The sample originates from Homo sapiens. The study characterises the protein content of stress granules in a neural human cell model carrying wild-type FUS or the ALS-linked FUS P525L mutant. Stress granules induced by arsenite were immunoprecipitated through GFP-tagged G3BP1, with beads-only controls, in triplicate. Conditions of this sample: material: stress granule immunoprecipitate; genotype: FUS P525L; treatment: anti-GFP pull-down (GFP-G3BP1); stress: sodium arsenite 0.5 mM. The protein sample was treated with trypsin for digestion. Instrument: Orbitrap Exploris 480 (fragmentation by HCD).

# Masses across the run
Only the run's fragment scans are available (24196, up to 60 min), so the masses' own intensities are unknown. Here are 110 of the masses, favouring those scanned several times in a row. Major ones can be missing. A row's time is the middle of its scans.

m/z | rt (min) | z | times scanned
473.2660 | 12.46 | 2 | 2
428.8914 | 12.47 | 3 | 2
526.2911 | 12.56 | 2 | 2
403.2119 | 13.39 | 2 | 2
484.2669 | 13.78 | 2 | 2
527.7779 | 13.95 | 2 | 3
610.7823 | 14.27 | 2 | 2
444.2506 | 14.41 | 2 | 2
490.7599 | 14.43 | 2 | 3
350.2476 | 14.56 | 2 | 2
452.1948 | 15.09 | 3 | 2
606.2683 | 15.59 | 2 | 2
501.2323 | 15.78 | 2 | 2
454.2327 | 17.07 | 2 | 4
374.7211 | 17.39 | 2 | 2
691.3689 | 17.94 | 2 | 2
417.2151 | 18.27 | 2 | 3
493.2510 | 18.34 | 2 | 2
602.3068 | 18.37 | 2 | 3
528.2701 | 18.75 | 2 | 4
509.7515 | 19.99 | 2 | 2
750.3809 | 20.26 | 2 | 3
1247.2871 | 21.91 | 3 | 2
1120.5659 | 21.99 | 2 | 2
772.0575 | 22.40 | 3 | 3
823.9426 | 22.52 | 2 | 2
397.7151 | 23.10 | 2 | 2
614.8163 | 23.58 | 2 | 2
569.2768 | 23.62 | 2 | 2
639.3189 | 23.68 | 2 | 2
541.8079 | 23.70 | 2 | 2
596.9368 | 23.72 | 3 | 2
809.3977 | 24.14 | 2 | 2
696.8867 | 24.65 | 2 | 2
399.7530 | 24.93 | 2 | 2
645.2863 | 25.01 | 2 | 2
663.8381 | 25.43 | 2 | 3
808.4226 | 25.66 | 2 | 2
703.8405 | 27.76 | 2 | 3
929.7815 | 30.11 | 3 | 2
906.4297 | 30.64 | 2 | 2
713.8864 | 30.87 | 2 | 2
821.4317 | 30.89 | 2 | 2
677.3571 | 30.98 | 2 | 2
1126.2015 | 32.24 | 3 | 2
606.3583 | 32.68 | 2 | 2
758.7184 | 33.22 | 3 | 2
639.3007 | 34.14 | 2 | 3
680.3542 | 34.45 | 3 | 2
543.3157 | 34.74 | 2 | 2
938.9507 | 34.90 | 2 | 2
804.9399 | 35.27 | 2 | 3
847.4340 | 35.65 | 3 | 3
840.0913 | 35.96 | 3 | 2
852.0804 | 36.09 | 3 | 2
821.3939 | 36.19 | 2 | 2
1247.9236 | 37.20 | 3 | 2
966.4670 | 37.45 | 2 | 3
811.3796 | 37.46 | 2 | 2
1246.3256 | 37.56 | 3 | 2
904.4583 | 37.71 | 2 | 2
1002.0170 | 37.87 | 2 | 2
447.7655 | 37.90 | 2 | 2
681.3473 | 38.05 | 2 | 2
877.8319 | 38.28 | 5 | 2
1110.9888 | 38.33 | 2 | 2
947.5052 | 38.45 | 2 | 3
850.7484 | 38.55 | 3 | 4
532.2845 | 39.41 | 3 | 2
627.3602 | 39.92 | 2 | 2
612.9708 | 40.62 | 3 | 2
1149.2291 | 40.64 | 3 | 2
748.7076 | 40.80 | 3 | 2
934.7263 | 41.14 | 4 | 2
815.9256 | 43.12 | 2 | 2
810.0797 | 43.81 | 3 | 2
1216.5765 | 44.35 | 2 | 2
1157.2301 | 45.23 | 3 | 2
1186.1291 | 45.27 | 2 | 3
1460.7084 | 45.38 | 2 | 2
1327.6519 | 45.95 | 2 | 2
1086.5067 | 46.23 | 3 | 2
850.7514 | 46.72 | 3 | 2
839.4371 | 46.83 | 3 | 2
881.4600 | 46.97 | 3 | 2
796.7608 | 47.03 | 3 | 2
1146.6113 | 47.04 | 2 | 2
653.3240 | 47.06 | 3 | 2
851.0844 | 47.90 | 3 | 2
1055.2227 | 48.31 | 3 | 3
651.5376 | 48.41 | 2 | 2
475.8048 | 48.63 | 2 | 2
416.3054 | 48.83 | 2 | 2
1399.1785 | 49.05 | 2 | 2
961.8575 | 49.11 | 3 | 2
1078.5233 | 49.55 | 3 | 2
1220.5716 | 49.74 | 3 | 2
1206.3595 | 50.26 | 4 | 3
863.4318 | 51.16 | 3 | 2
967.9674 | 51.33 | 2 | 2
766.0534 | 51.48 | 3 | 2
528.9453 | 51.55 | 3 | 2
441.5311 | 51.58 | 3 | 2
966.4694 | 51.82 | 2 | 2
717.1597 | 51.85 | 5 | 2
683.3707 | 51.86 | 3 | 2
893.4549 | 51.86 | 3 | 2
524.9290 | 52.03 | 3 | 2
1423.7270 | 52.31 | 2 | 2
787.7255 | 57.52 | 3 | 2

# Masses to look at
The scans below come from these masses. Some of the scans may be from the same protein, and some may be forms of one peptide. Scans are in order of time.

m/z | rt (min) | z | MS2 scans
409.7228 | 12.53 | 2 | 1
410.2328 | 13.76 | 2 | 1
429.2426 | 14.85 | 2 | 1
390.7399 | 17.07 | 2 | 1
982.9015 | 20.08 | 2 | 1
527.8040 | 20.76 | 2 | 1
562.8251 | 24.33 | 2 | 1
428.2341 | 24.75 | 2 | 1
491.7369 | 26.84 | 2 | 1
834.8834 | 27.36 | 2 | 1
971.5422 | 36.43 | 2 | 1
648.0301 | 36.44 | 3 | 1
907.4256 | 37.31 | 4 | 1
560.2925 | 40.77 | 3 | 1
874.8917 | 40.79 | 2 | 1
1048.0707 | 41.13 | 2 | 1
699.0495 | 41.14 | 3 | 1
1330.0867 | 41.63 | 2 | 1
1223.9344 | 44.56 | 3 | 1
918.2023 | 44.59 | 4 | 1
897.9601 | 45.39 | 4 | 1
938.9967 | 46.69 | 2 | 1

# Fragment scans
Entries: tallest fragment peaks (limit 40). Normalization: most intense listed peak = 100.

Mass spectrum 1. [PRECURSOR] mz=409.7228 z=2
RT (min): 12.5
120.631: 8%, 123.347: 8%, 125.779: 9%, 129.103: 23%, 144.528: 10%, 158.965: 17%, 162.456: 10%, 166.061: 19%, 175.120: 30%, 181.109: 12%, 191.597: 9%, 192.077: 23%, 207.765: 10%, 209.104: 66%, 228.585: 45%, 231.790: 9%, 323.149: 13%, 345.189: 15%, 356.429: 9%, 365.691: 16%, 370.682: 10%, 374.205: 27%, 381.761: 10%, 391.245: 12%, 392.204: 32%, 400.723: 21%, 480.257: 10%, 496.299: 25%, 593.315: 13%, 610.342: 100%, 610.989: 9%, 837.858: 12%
Call: AHNAHLR (95%)
Protein: Leucine zipper putative tumor suppressor 2 (LZTS2, Q9BRK4)
Fragment assignments:
  175.12 y1 +R
  496.30 y4 +AHL
  610.34 y5 +N
  374.21 y6(2+) +H
  209.10 b2 +AH
  323.15 b3 +N
  593.32 y5-NH3
  365.69 y6-NH3(2+)
  181.11 a2
  400.72 prec-H2O(2+)

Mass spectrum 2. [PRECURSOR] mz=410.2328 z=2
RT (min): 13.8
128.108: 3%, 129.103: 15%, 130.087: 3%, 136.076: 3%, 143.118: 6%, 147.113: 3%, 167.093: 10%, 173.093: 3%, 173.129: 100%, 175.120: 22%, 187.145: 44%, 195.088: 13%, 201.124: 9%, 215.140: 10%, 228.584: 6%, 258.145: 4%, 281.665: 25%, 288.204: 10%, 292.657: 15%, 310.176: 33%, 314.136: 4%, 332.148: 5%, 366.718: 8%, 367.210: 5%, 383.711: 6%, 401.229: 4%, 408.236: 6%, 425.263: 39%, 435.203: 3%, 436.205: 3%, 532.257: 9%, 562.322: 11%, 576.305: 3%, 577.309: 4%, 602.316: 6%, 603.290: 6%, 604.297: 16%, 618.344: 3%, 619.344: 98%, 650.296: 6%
Call: SIGHHIR (99%)
Protein: Myeloid leukemia factor 2 (MLF2, Q15773)
Fragment assignments:
  175.12 y1 +R
  288.20 y2 +I
  425.26 y3 +H
  562.32 y4 +H
  281.67 y4(2+)
  619.34 y5 +G
  310.18 y5(2+)
  366.72 y6(2+) +I
  201.12 b2 +SI
  258.15 b3 +G
  408.24 y3-NH3
  602.32 y5-NH3
  173.13 a2
  401.23 prec-H2O(2+)
  167.09 int(GH-CO)
  195.09 int(GH)
  332.15 int(GHH)

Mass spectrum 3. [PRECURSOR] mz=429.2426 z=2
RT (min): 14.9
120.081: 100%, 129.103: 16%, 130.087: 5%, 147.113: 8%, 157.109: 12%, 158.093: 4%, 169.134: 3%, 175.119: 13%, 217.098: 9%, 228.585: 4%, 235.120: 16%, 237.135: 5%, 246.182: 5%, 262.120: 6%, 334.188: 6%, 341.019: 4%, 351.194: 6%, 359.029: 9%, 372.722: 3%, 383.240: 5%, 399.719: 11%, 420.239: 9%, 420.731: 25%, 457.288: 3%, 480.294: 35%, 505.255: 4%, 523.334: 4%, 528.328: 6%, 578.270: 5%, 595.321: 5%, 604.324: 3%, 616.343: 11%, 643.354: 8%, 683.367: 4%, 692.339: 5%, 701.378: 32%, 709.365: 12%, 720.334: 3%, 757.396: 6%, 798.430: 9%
Call: RPVLGC(+57.02)R (99%)
Protein: Dynein axonemal assembly factor 5 (DNAAF5, Q86Y56)
Fragment assignments:
  175.12 y1 +R
  505.26 y4 +LGC(+57.02)
  604.32 y5 +V
  701.38 y6 +P
  351.19 y6(2+)
  523.33 b5
  683.37 b6 +C(+57.02)
  157.11 y1-H2O
  158.09 y1-NH3
  237.14 b2-NH3
  420.24 prec-H2O(2+)
  420.73 prec-NH3(2+)
Likely interfering peptide: FNDPHVK, 2+, precursor 428.72. Ions: y1 147.11, y2 246.18, b2 262.12, y3 383.24, y4 480.29, y5 595.32, y6 709.37

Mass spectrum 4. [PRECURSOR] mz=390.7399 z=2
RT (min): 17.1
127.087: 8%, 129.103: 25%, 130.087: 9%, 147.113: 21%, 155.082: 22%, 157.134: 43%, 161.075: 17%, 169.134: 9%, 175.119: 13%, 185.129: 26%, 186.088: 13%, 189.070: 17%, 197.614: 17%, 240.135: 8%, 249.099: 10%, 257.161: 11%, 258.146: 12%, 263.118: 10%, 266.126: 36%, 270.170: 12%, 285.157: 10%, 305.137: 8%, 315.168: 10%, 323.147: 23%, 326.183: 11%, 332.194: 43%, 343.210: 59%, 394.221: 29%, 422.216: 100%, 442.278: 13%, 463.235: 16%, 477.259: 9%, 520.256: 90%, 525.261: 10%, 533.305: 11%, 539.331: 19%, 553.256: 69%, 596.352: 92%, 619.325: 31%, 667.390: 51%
Call: LAGPVPAR (99%)
Protein: Dynein axonemal assembly factor 5 (DNAAF5, Q86Y56)
Fragment assignments:
  175.12 y1 +R
  343.21 y3 +PA
  442.28 y4 +V
  539.33 y5 +P
  270.17 y5(2+)
  596.35 y6 +G
  667.39 y7 +A
  185.13 b2 +LA
  326.18 y3-NH3
  157.13 a2

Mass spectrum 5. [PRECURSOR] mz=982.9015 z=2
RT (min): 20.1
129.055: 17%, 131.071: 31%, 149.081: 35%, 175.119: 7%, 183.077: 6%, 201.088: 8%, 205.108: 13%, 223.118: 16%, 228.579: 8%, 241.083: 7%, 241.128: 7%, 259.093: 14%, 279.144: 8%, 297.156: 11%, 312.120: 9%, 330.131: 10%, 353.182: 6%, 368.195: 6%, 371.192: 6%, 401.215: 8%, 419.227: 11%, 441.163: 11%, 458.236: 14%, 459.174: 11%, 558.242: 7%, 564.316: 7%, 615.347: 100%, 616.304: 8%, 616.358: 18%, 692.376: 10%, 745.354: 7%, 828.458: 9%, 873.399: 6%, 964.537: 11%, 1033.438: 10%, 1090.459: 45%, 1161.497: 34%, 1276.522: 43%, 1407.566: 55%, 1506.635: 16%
Call: EAEEVMDAGC(+57.02)QESAGPER (99%)
Protein: Ribonucleases P/MRP protein subunit POP1 (POP1, Q99575)
Fragment assignments:
  175.12 y1 +R
  401.22 y3 +PE
  458.24 y4 +G
  616.30 y6 +SA
  745.35 y7 +E
  1033.44 y9 +C(+57.02)Q
  1090.46 y10 +G
  1161.50 y11 +A
  1276.52 y12 +D
  1407.57 y13 +M
  1506.64 y14 +V
  201.09 b2 +EA
  330.13 b3 +E
  459.17 b4 +E
  558.24 b5 +V
  183.08 b2-H2O
  312.12 b3-H2O
  441.16 b4-H2O
  241.08 int(EE-H2O)
  259.09 int(EE)

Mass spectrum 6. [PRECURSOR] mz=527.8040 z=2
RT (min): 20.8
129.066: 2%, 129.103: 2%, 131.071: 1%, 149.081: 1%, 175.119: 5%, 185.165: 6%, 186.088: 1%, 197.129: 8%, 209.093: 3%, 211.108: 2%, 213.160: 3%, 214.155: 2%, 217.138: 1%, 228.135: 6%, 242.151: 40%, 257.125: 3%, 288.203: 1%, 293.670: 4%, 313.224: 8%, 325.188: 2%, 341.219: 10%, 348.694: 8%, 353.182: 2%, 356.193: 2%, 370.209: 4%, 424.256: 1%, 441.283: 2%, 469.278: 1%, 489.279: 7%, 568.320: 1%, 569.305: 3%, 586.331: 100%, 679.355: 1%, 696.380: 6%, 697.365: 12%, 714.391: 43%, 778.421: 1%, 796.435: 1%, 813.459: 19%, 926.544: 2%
Call: GGLIQPGGSLR (99%)
Protein: Immunoglobulin alpha-2 heavy chain (P0DOX2) (or a close relative)
Fragment assignments:
  175.12 y1 +R
  288.20 y2 +L
  489.28 y5 +GGS
  586.33 y6 +P
  293.67 y6(2+)
  714.39 y7 +Q
  228.14 b3 +GGL
  341.22 b4 +I
  469.28 b5 +Q
  568.32 y6-H2O
  569.31 y6-NH3
  696.38 y7-H2O
  697.37 y7-NH3
  348.69 y7-H2O(2+)
  313.22 a4
  441.28 a5
  214.16 int(IQ-CO)
  242.15 int(IQ)

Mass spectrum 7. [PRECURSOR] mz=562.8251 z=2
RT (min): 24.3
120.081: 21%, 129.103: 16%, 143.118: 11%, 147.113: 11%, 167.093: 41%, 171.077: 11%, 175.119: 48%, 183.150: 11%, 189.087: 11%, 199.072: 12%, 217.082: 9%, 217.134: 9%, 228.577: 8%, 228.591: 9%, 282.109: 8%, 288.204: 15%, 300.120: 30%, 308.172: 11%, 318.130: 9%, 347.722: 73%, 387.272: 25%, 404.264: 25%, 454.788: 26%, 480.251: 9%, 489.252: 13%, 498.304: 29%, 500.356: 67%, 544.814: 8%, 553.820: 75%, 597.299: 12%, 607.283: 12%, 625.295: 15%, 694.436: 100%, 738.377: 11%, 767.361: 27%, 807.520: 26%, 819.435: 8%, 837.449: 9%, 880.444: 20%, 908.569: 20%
Call: KNPAPTIDIR (45%); else ESSRPVKPPK (5%)
Fragment assignments (first sequence):
  175.12 y1 +R
  288.20 y2 +I
  837.45 b8
  498.30 y4-H2O
  819.44 b8-H2O
  553.82 prec-H2O(2+)

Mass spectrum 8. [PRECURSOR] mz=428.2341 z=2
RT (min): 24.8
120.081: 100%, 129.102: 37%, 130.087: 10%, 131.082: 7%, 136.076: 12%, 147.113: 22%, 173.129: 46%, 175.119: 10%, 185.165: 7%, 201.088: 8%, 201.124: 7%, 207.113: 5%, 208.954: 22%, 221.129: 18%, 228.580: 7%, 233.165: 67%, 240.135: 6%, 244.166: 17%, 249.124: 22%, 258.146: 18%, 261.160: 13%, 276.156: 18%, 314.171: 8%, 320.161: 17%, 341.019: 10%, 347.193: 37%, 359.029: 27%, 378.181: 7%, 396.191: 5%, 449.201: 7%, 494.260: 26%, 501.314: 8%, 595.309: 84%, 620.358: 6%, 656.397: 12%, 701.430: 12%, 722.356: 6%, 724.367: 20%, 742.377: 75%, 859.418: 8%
Call: IFTFAEK (99%)
Protein: Tyrosine--tRNA ligase, cytoplasmic (YARS1, P54577)
Fragment assignments:
  147.11 y1 +K
  276.16 y2 +E
  347.19 y3 +A
  494.26 y4 +F
  595.31 y5 +T
  742.38 y6 +F
  261.16 b2 +IF
  129.10 y1-H2O
  130.09 y1-NH3
  258.15 y2-H2O
  724.37 y6-H2O
  233.17 a2
  201.09 int(AE)
  221.13 int(FT-CO)
  249.12 int(FT)
  320.16 int(TFA)
  378.18 int(FTF-H2O)
  396.19 int(FTF)
  449.20 int(TFAE)
  120.08 imm(F)

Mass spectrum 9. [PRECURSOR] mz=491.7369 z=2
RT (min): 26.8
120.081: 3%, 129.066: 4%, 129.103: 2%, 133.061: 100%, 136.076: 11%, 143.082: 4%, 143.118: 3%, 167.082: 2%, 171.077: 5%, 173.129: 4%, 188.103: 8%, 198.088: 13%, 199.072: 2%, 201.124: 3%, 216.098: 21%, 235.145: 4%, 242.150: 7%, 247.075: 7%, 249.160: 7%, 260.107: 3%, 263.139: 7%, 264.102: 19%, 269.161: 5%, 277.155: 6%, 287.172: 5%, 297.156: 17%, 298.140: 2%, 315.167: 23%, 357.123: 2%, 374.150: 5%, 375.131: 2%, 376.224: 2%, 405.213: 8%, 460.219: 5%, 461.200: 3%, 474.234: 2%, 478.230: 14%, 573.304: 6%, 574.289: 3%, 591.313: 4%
Call: NTVYLQMN (99%)
Protein: Immunoglobulin alpha-2 heavy chain (P0DOX2)
Fragment assignments:
  133.06 y1 +N
  264.10 y2 +M
  216.10 b2 +NT
  315.17 b3 +V
  478.23 b4 +Y
  591.31 b5 +L
  247.08 y2-NH3
  374.15 y3-H2O
  375.13 y3-NH3
  198.09 b2-H2O
  199.07 b2-NH3
  297.16 b3-H2O
  298.14 b3-NH3
  460.22 b4-H2O
  461.20 b4-NH3
  573.30 b5-H2O
  574.29 b5-NH3
  188.10 a2
  287.17 a3
  173.13 int(TV-CO)
  201.12 int(TV)
  235.15 int(VY-CO)
  242.15 int(LQ)
  249.16 int(YL-CO)
  260.11 int(QM)
  263.14 int(VY)
  277.16 int(YL)
  376.22 int(VYL)
  405.21 int(YLQ)
  136.08 imm(Y)

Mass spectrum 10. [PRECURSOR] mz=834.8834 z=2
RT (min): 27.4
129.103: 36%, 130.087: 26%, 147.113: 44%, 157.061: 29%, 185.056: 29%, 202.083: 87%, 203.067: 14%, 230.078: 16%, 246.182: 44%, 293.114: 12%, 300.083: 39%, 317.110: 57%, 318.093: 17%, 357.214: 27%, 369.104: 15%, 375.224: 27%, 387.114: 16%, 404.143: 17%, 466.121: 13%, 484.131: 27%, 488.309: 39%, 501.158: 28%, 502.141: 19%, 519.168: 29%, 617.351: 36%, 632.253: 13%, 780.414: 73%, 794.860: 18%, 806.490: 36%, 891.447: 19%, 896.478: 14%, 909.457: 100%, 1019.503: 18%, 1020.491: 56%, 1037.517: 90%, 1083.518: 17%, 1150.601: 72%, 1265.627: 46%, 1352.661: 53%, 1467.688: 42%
Call: SNDSDLQEYELEVK (99%)
Protein: Fibronectin type III domain-containing protein 3B (FNDC3B, Q53EP0)
Fragment assignments:
  147.11 y1 +K
  246.18 y2 +V
  375.22 y3 +E
  488.31 y4 +L
  617.35 y5 +E
  780.41 y6 +Y
  909.46 y7 +E
  1037.52 y8 +Q
  1150.60 y9 +L
  1265.63 y10 +D
  1352.66 y11 +S
  1467.69 y12 +D
  202.08 b2 +SN
  317.11 b3 +D
  404.14 b4 +S
  519.17 b5 +D
  632.25 b6 +L
  129.10 y1-H2O
  130.09 y1-NH3
  357.21 y3-H2O
  891.45 y7-H2O
  1019.50 y8-H2O
  1020.49 y8-NH3
  185.06 b2-NH3
  300.08 b3-NH3
  387.11 b4-NH3
  501.16 b5-H2O
  502.14 b5-NH3
  203.07 int(DS)
  230.08 int(ND)
  293.11 int(EY)
  318.09 int(DSD)

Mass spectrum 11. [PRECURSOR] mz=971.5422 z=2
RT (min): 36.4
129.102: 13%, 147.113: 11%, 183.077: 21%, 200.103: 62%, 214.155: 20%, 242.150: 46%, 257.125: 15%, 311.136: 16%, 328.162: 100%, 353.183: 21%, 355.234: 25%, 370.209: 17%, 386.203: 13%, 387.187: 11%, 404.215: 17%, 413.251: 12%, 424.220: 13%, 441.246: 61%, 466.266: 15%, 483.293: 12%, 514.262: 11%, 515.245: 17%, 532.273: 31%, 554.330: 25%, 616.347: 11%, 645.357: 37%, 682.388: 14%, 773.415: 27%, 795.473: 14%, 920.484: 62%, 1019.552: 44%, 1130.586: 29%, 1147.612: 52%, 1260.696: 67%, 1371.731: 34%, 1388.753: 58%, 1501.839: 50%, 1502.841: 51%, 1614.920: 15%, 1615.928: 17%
Call: AQQLLQLQVFQLQQEK (99%)
Protein: Leucine zipper putative tumor suppressor 2 (LZTS2, Q9BRK4)
Fragment assignments:
  147.11 y1 +K
  404.22 y3 +QE
  532.27 y4 +Q
  645.36 y5 +L
  773.42 y6 +Q
  920.48 y7 +F
  1019.55 y8 +V
  1147.61 y9 +Q
  1260.70 y10 +L
  1388.75 y11 +Q
  1501.84 y12 +L
  1614.92 y13 +L
  200.10 b2 +AQ
  328.16 b3 +Q
  441.25 b4 +L
  554.33 b5 +L
  682.39 b6 +Q
  795.47 b7 +L
  129.10 y1-H2O
  386.20 y3-H2O
  387.19 y3-NH3
  514.26 y4-H2O
  515.25 y4-NH3
  1130.59 y9-NH3
  1371.73 y11-NH3
  183.08 b2-NH3
  311.14 b3-NH3
  424.22 b4-NH3
  413.25 a4
  214.16 int(QL-CO)
  242.15 int(QL)
  257.13 int(QQ)
  355.23 int(QLL)
  370.21 int(QQL)
  483.29 int(QQLL)
  1502.84 y12+i
  1615.93 y13+i

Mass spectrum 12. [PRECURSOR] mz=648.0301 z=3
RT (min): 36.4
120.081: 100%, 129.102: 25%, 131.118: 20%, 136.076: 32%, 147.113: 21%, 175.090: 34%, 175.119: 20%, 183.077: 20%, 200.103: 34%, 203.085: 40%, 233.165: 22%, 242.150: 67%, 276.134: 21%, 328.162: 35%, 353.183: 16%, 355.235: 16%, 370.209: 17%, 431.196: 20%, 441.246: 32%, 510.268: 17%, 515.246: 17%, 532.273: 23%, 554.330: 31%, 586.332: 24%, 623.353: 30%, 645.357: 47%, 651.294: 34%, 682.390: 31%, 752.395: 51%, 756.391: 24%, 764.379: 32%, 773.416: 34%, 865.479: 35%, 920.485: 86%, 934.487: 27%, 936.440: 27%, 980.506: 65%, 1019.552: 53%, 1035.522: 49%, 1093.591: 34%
Same neutral mass as scan 11, at another charge and at about the same time. The peaks in common include that scan's b5, b6, y1, y4, y5, y6, y7 and y8.
Call: AQQLLQLQVFQLQQEK (99%)
Protein: Leucine zipper putative tumor suppressor 2 (LZTS2, Q9BRK4)
Fragment assignments:
  147.11 y1 +K
  532.27 y4 +QQE
  645.36 y5 +L
  773.42 y6 +Q
  920.49 y7 +F
  1019.55 y8 +V
  200.10 b2 +AQ
  328.16 b3 +Q
  441.25 b4 +L
  554.33 b5 +L
  682.39 b6 +Q
  129.10 y1-H2O
  515.25 y4-NH3
  756.39 y6-NH3
  183.08 b2-NH3
  242.15 int(QL)
  276.13 int(FQ)
  355.24 int(QLL)
  370.21 int(QQL)
  120.08 imm(F)

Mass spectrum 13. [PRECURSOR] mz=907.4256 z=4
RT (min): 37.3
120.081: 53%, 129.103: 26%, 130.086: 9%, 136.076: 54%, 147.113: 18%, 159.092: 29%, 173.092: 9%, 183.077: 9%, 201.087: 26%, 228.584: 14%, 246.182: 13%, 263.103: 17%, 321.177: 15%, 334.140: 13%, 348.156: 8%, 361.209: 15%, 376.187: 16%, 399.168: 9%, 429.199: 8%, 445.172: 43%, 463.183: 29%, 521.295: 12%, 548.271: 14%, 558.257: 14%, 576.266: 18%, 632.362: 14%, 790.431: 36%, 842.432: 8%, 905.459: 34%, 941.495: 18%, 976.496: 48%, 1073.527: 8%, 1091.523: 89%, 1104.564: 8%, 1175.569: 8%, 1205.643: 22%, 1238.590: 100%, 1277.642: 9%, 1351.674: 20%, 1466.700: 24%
Call: no reliable match

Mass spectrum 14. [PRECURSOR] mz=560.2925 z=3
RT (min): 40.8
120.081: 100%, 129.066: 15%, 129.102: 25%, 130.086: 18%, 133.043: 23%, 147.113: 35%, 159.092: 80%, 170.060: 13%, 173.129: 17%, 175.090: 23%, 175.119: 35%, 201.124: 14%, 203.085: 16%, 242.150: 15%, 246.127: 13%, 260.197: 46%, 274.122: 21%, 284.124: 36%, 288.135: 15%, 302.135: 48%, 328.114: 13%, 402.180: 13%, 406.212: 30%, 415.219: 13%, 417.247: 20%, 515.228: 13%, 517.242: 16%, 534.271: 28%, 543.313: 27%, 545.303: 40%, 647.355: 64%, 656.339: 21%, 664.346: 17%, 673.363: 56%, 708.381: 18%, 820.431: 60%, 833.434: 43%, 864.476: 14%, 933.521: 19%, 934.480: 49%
Call: MAAASTLVTWLQC(+57.02)VK (99%)
Protein: Dynein axonemal assembly factor 5 (DNAAF5, Q86Y56)
Fragment assignments:
  147.11 y1 +K
  406.21 y3 +C(+57.02)V
  534.27 y4 +Q
  647.36 y5 +L
  833.43 y6 +W
  934.48 y7 +T
  203.09 b2 +MA
  274.12 b3 +A
  129.10 y1-H2O
  130.09 y1-NH3
  517.24 y4-NH3
  515.23 b6-H2O
  175.09 a2
  246.13 a3
  402.18 int(LQC(+57.02))
  133.04 imm(C(cam))
  159.09 imm(W)
Likely interfering peptide: ESELQC(+57.02)LFQQIER, 3+, precursor 560.61. Ions: y1 175.12, y3 417.25, y4 545.30, y5 673.36, y6 820.43, y7 933.52

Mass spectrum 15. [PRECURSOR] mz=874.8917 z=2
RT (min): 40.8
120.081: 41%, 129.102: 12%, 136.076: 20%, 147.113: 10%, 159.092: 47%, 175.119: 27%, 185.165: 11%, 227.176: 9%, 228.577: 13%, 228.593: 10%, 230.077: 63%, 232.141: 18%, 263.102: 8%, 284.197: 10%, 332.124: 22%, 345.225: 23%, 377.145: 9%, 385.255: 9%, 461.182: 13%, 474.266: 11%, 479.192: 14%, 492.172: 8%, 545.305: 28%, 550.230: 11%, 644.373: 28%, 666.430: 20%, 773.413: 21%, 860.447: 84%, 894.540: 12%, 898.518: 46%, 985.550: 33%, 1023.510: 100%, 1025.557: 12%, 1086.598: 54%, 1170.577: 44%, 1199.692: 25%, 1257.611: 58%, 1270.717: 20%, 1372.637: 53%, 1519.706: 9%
Call: DNFDSFYSEVAELGR (99%)
Protein: Triple functional domain protein (TRIO, O75962)
Fragment assignments:
  175.12 y1 +R
  232.14 y2 +G
  345.23 y3 +L
  474.27 y4 +E
  545.31 y5 +A
  644.37 y6 +V
  773.41 y7 +E
  860.45 y8 +S
  1023.51 y9 +Y
  1170.58 y10 +F
  1257.61 y11 +S
  1372.64 y12 +D
  1519.71 y13 +F
  230.08 b2 +DN
  377.15 b3 +F
  492.17 b4 +D
  263.10 int(FD)
  120.08 imm(F)
  136.08 imm(Y)

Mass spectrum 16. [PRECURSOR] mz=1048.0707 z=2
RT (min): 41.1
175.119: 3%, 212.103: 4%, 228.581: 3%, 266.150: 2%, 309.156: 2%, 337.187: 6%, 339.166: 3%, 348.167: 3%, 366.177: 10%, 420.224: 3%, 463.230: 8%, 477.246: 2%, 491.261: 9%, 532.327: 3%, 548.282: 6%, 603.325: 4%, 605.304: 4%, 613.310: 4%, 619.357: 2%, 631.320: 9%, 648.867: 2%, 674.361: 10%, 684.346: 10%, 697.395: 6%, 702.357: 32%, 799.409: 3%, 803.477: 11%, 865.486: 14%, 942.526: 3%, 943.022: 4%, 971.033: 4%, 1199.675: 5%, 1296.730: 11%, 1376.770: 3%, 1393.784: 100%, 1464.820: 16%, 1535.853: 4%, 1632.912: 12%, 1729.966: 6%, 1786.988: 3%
Call: PGGPGPPAAPPPALDALSPFLR (99%)
Protein: Nck-associated protein 5-like (NCKAP5L, Q9HCH0)
Fragment assignments:
  175.12 y1 +R
  532.33 y4 +PFL
  619.36 y5 +S
  803.48 y7 +AL
  1199.68 y11
  1296.73 y12 +P
  648.87 y12(2+)
  1393.78 y13 +P
  697.40 y13(2+)
  1464.82 y14 +A
  1535.85 y15 +A
  1632.91 y16 +P
  1729.97 y17 +P
  865.49 y17(2+)
  1786.99 y18 +G
  942.53 y19(2+) +P
  971.03 y20(2+) +G
  212.10 b3 +PGG
  309.16 b4 +P
  366.18 b5 +G
  463.23 b6 +P
  631.32 b8 +PA
  702.36 b9 +A
  799.41 b10 +P
  1376.77 y13-NH3
  348.17 b5-H2O
  613.31 b8-H2O
  684.35 b9-H2O
  603.33 a8
  674.36 a9
  266.15 int(PPA)
  337.19 int(PPAA)
  420.22 int(PGPPA)
  491.26 int(PGPPAA)
  943.02 y19(2+)+i

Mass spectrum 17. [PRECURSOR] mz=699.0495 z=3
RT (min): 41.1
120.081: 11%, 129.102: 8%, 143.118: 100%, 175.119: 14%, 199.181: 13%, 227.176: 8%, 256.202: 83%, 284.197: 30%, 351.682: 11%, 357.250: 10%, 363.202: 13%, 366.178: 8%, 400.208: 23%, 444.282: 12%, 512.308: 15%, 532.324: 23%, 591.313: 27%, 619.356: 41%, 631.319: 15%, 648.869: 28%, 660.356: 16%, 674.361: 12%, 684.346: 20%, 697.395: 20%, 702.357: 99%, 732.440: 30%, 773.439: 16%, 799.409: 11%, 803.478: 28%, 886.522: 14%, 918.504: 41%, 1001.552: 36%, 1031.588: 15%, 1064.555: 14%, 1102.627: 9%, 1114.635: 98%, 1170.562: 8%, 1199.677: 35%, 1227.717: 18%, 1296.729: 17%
Same neutral mass as scan 16, at another charge and at about the same time. Shared peaks include that scan's y1, y4, y5, y7, y11, y12, y12(2+) and y13(2+).
Call: PGGPGPPAAPPPALDALSPFLR (99%)
Protein: Nck-associated protein 5-like (NCKAP5L, Q9HCH0)
Fragment assignments:
  175.12 y1 +R
  532.32 y4 +PFL
  619.36 y5 +S
  732.44 y6 +L
  803.48 y7 +A
  918.50 y8 +D
  1031.59 y9 +L
  1102.63 y10 +A
  1199.68 y11 +P
  1296.73 y12 +P
  648.87 y12(2+)
  697.40 y13(2+) +P
  366.18 b5
  631.32 b8 +PPA
  702.36 b9 +A
  799.41 b10 +P
  1064.56 b13 +PPA
  684.35 b9-H2O
  674.36 a9
  363.20 int(APPP)
  591.31 int(PPPALD)
  120.08 imm(F)

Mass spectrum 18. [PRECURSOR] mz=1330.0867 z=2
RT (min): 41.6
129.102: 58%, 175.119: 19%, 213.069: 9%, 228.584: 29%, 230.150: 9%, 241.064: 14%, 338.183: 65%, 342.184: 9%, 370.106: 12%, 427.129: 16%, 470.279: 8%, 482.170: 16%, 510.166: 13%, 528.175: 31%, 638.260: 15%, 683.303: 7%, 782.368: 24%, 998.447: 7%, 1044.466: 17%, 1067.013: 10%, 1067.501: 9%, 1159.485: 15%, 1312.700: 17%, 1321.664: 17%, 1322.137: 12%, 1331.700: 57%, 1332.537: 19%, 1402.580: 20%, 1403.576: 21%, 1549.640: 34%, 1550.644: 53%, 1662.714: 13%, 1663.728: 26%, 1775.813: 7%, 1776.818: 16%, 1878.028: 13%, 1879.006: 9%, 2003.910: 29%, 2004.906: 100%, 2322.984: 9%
Call: C(+39.99)PEGTKPMLIFAGDDFDVTEDYR (75%)
Protein: Ribosome production factor 2 homolog (RPF2, Q9H7B2), if the peptide is right
Fragment assignments:
  175.12 y1 +R
  338.18 y2 +Y
  683.30 y5 +TED
  782.37 y6 +V
  1044.47 y8 +FD
  1159.49 y9 +D
  1402.58 y12 +AGD
  1549.64 y13 +F
  1662.71 y14 +I
  1775.81 y15 +L
  2003.91 y17 +PM
  241.06 b2 +C(+39.99)P
  370.11 b3 +E
  427.13 b4 +G
  528.18 b5 +T
  510.17 b5-H2O
  638.26 b6-H2O
  213.07 a2
  230.15 int(TK)
  342.18 int(PML)
  470.28 int(KPML)
  1403.58 y12+i
  1550.64 y13+i

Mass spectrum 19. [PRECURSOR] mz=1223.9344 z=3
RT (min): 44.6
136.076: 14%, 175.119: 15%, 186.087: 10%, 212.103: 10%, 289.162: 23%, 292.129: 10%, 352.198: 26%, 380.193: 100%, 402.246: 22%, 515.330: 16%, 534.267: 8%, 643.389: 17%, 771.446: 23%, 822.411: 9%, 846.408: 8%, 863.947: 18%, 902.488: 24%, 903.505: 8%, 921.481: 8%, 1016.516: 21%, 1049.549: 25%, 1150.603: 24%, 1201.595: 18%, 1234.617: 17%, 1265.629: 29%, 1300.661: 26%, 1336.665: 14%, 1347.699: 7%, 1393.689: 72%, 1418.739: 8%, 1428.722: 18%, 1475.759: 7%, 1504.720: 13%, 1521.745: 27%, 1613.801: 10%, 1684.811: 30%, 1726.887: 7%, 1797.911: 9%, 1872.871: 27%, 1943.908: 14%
Call: PGGPAPGPNTGLGQVQGQLAGMYQGADTFMQQLLNR (99%)
Protein: Nck-associated protein 5-like (NCKAP5L, Q9HCH0)
Fragment assignments:
  175.12 y1 +R
  289.16 y2 +N
  402.25 y3 +L
  515.33 y4 +L
  643.39 y5 +Q
  771.45 y6 +Q
  902.49 y7 +M
  1049.55 y8 +F
  1150.60 y9 +T
  1265.63 y10 +D
  1336.67 y11 +A
  1393.69 y12 +G
  1521.75 y13 +Q
  1684.81 y14 +Y
  1872.87 y16 +GM
  1943.91 y17 +A
  212.10 b3 +PGG
  380.19 b5 +PA
  534.27 b7 +PG
  846.41 b10 +PNT
  1016.52 b12 +GL
  1201.60 b14 +GQ
  1300.66 b15 +V
  1428.72 b16 +Q
  1613.80 b18 +GQ
  1726.89 b19 +L
  1797.91 b20 +A
  1504.72 y13-NH3
  352.20 a5
  186.09 int(GQ)
  292.13 int(YQ)
  136.08 imm(Y)

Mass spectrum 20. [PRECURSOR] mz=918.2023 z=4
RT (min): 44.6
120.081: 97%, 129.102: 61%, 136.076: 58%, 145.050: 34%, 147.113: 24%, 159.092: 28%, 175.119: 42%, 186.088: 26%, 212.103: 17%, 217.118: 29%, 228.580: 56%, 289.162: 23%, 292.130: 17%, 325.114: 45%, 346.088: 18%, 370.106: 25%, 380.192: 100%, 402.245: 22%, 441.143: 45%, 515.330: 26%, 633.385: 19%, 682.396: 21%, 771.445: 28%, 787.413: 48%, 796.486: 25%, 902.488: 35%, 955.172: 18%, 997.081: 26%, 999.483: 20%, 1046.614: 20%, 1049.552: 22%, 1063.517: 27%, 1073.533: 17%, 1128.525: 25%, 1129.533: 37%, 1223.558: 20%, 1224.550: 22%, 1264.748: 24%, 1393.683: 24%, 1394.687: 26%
The same neutral mass as scan 19, at another charge and at about the same time. Recurring here: that scan's y1, y2, y3, y4, y6, y7, y8 and y12.
Call: PGGPAPGPNTGLGQVQGQLAGMYQGADTFMQQLLNR (90%)
Protein: Nck-associated protein 5-like (NCKAP5L, Q9HCH0)
Fragment assignments:
  175.12 y1 +R
  289.16 y2 +N
  402.25 y3 +L
  515.33 y4 +L
  771.45 y6 +QQ
  902.49 y7 +M
  1049.55 y8 +F
  1393.68 y12
  212.10 b3 +PGG
  380.19 b5 +PA
  1073.53 b13
  999.48 b12-NH3
  186.09 int(GQ)
  292.13 int(YQ)
  120.08 imm(F)
  136.08 imm(Y)
  1394.69 y12+i

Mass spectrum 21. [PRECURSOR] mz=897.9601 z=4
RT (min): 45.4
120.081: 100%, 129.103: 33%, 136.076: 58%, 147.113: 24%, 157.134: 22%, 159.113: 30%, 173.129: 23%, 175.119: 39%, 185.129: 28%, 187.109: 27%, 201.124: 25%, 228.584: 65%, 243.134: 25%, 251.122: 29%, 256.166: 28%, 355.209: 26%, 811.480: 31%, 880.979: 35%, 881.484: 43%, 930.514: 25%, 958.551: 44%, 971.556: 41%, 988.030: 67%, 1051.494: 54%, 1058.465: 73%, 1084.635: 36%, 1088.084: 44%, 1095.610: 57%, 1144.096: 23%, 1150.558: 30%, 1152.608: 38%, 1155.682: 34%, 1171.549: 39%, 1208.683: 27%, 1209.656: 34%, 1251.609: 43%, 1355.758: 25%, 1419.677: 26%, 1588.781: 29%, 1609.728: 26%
Call: LAAASEQEEELLESLDVYELFLHFSSLHVLR selected as M+1 (98%)
Protein: Chondroitin sulfate synthase 2 (CHPF, Q8IZ52)
Fragment assignments:
  175.12 y1 +R
  811.48 y7
  958.55 y8 +F
  1095.61 y9 +H
  1208.68 y10 +L
  1355.76 y11 +F
  880.98 y14(2+) +YEL
  930.51 y15(2+) +V
  988.03 y16(2+) +D
  1088.08 y18(2+) +SL
  1152.61 y19(2+) +E
  185.13 b2 +LA
  256.17 b3 +A
  1058.47 b10
  1171.55 b11 +L
  1144.10 y19-NH3(2+)
  157.13 a2
  173.13 int(SL-CO)
  201.12 int(SL)
  243.13 int(EL)
  120.08 imm(F)
  136.08 imm(Y)
  881.48 y14(2+)+i

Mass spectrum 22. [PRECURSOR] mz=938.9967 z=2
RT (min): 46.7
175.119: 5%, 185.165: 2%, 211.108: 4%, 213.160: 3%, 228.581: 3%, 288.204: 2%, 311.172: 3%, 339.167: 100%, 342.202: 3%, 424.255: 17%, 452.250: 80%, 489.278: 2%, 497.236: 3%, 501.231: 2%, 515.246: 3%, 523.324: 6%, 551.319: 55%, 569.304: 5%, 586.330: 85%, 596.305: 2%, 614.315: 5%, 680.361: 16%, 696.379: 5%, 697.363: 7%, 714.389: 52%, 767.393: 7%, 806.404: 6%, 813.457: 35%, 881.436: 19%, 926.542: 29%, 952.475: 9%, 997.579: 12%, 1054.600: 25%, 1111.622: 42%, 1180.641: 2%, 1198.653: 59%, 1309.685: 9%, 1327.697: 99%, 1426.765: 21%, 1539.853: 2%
Call: (-17.03)-QVQLEKTELKM(+15.99)DFLR (95%)
Protein: Dachshund homolog 1 (DACH1, Q9UI36)
Fragment assignments:
  175.12 y1 +R
  288.20 y2 +L
  211.11 b2 +(-17.03)-QV
  339.17 b3 +Q
  452.25 b4 +L
  1327.70 b11
  1309.69 b11-H2O
  311.17 a3
  424.26 a4

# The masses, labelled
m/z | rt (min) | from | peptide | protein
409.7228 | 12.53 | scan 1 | AHNAHLR | LZTS2
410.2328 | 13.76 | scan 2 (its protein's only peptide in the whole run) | SIGHHIR | MLF2 (rests on one peptide)
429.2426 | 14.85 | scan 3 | RPVLGC(+57.02)R | DNAAF5
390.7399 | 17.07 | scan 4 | LAGPVPAR | DNAAF5
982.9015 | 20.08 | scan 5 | EAEEVMDAGC(+57.02)QESAGPER | POP1
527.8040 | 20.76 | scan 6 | GGLIQPGGSLR | Immunoglobulin alpha-2 heavy chain (P0DOX2) (or a close relative)
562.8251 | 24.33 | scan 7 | KNPAPTIDIR (only a guess) | -
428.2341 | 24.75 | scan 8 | IFTFAEK | YARS1
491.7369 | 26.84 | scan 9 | NTVYLQMN | Immunoglobulin alpha-2 heavy chain (P0DOX2)
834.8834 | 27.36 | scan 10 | SNDSDLQEYELEVK | FNDC3B
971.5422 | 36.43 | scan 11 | AQQLLQLQVFQLQQEK | LZTS2
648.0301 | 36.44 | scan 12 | AQQLLQLQVFQLQQEK | LZTS2
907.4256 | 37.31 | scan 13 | unknown | -
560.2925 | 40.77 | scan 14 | MAAASTLVTWLQC(+57.02)VK | DNAAF5
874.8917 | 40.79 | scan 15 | DNFDSFYSEVAELGR | TRIO
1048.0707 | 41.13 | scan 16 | PGGPGPPAAPPPALDALSPFLR | NCKAP5L
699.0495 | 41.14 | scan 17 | PGGPGPPAAPPPALDALSPFLR | NCKAP5L
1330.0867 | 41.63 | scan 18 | C(+39.99)PEGTKPMLIFAGDDFDVTEDYR (uncertain) | RPF2, if the peptide is right
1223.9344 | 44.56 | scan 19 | PGGPAPGPNTGLGQVQGQLAGMYQGADTFMQQLLNR | NCKAP5L
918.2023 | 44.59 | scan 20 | PGGPAPGPNTGLGQVQGQLAGMYQGADTFMQQLLNR | NCKAP5L
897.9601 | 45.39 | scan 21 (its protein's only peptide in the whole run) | LAAASEQEEELLESLDVYELFLHFSSLHVLR selected as M+1 | CHPF (rests on one peptide)
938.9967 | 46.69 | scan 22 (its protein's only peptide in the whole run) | (-17.03)-QVQLEKTELKM(+15.99)DFLR | DACH1 (rests on one peptide)

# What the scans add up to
- Scans 1, 11 and 12: 2 peptides of Leucine zipper putative tumor suppressor 2 (LZTS2, Q9BRK4). These scans cover residues 115-121 and 386-401 of its 669 residues.
- Scans 3, 4 and 14: 3 peptides of Dynein axonemal assembly factor 5 (DNAAF5, Q86Y56). These scans cover residues 125-132, 344-350 and 761-775 of its 855 residues.
- Scans 6 and 9: 2 peptides of Immunoglobulin alpha-2 heavy chain (P0DOX2). These scans cover residues 9-19 and 76-83 of its 455 residues. 1 of the peptides could also come from a close relative.
- Scans 16, 17, 19 and 20: 2 peptides of Nck-associated protein 5-like (NCKAP5L, Q9HCH0). These scans cover residues 164-185 and 997-1032 of its 1334 residues.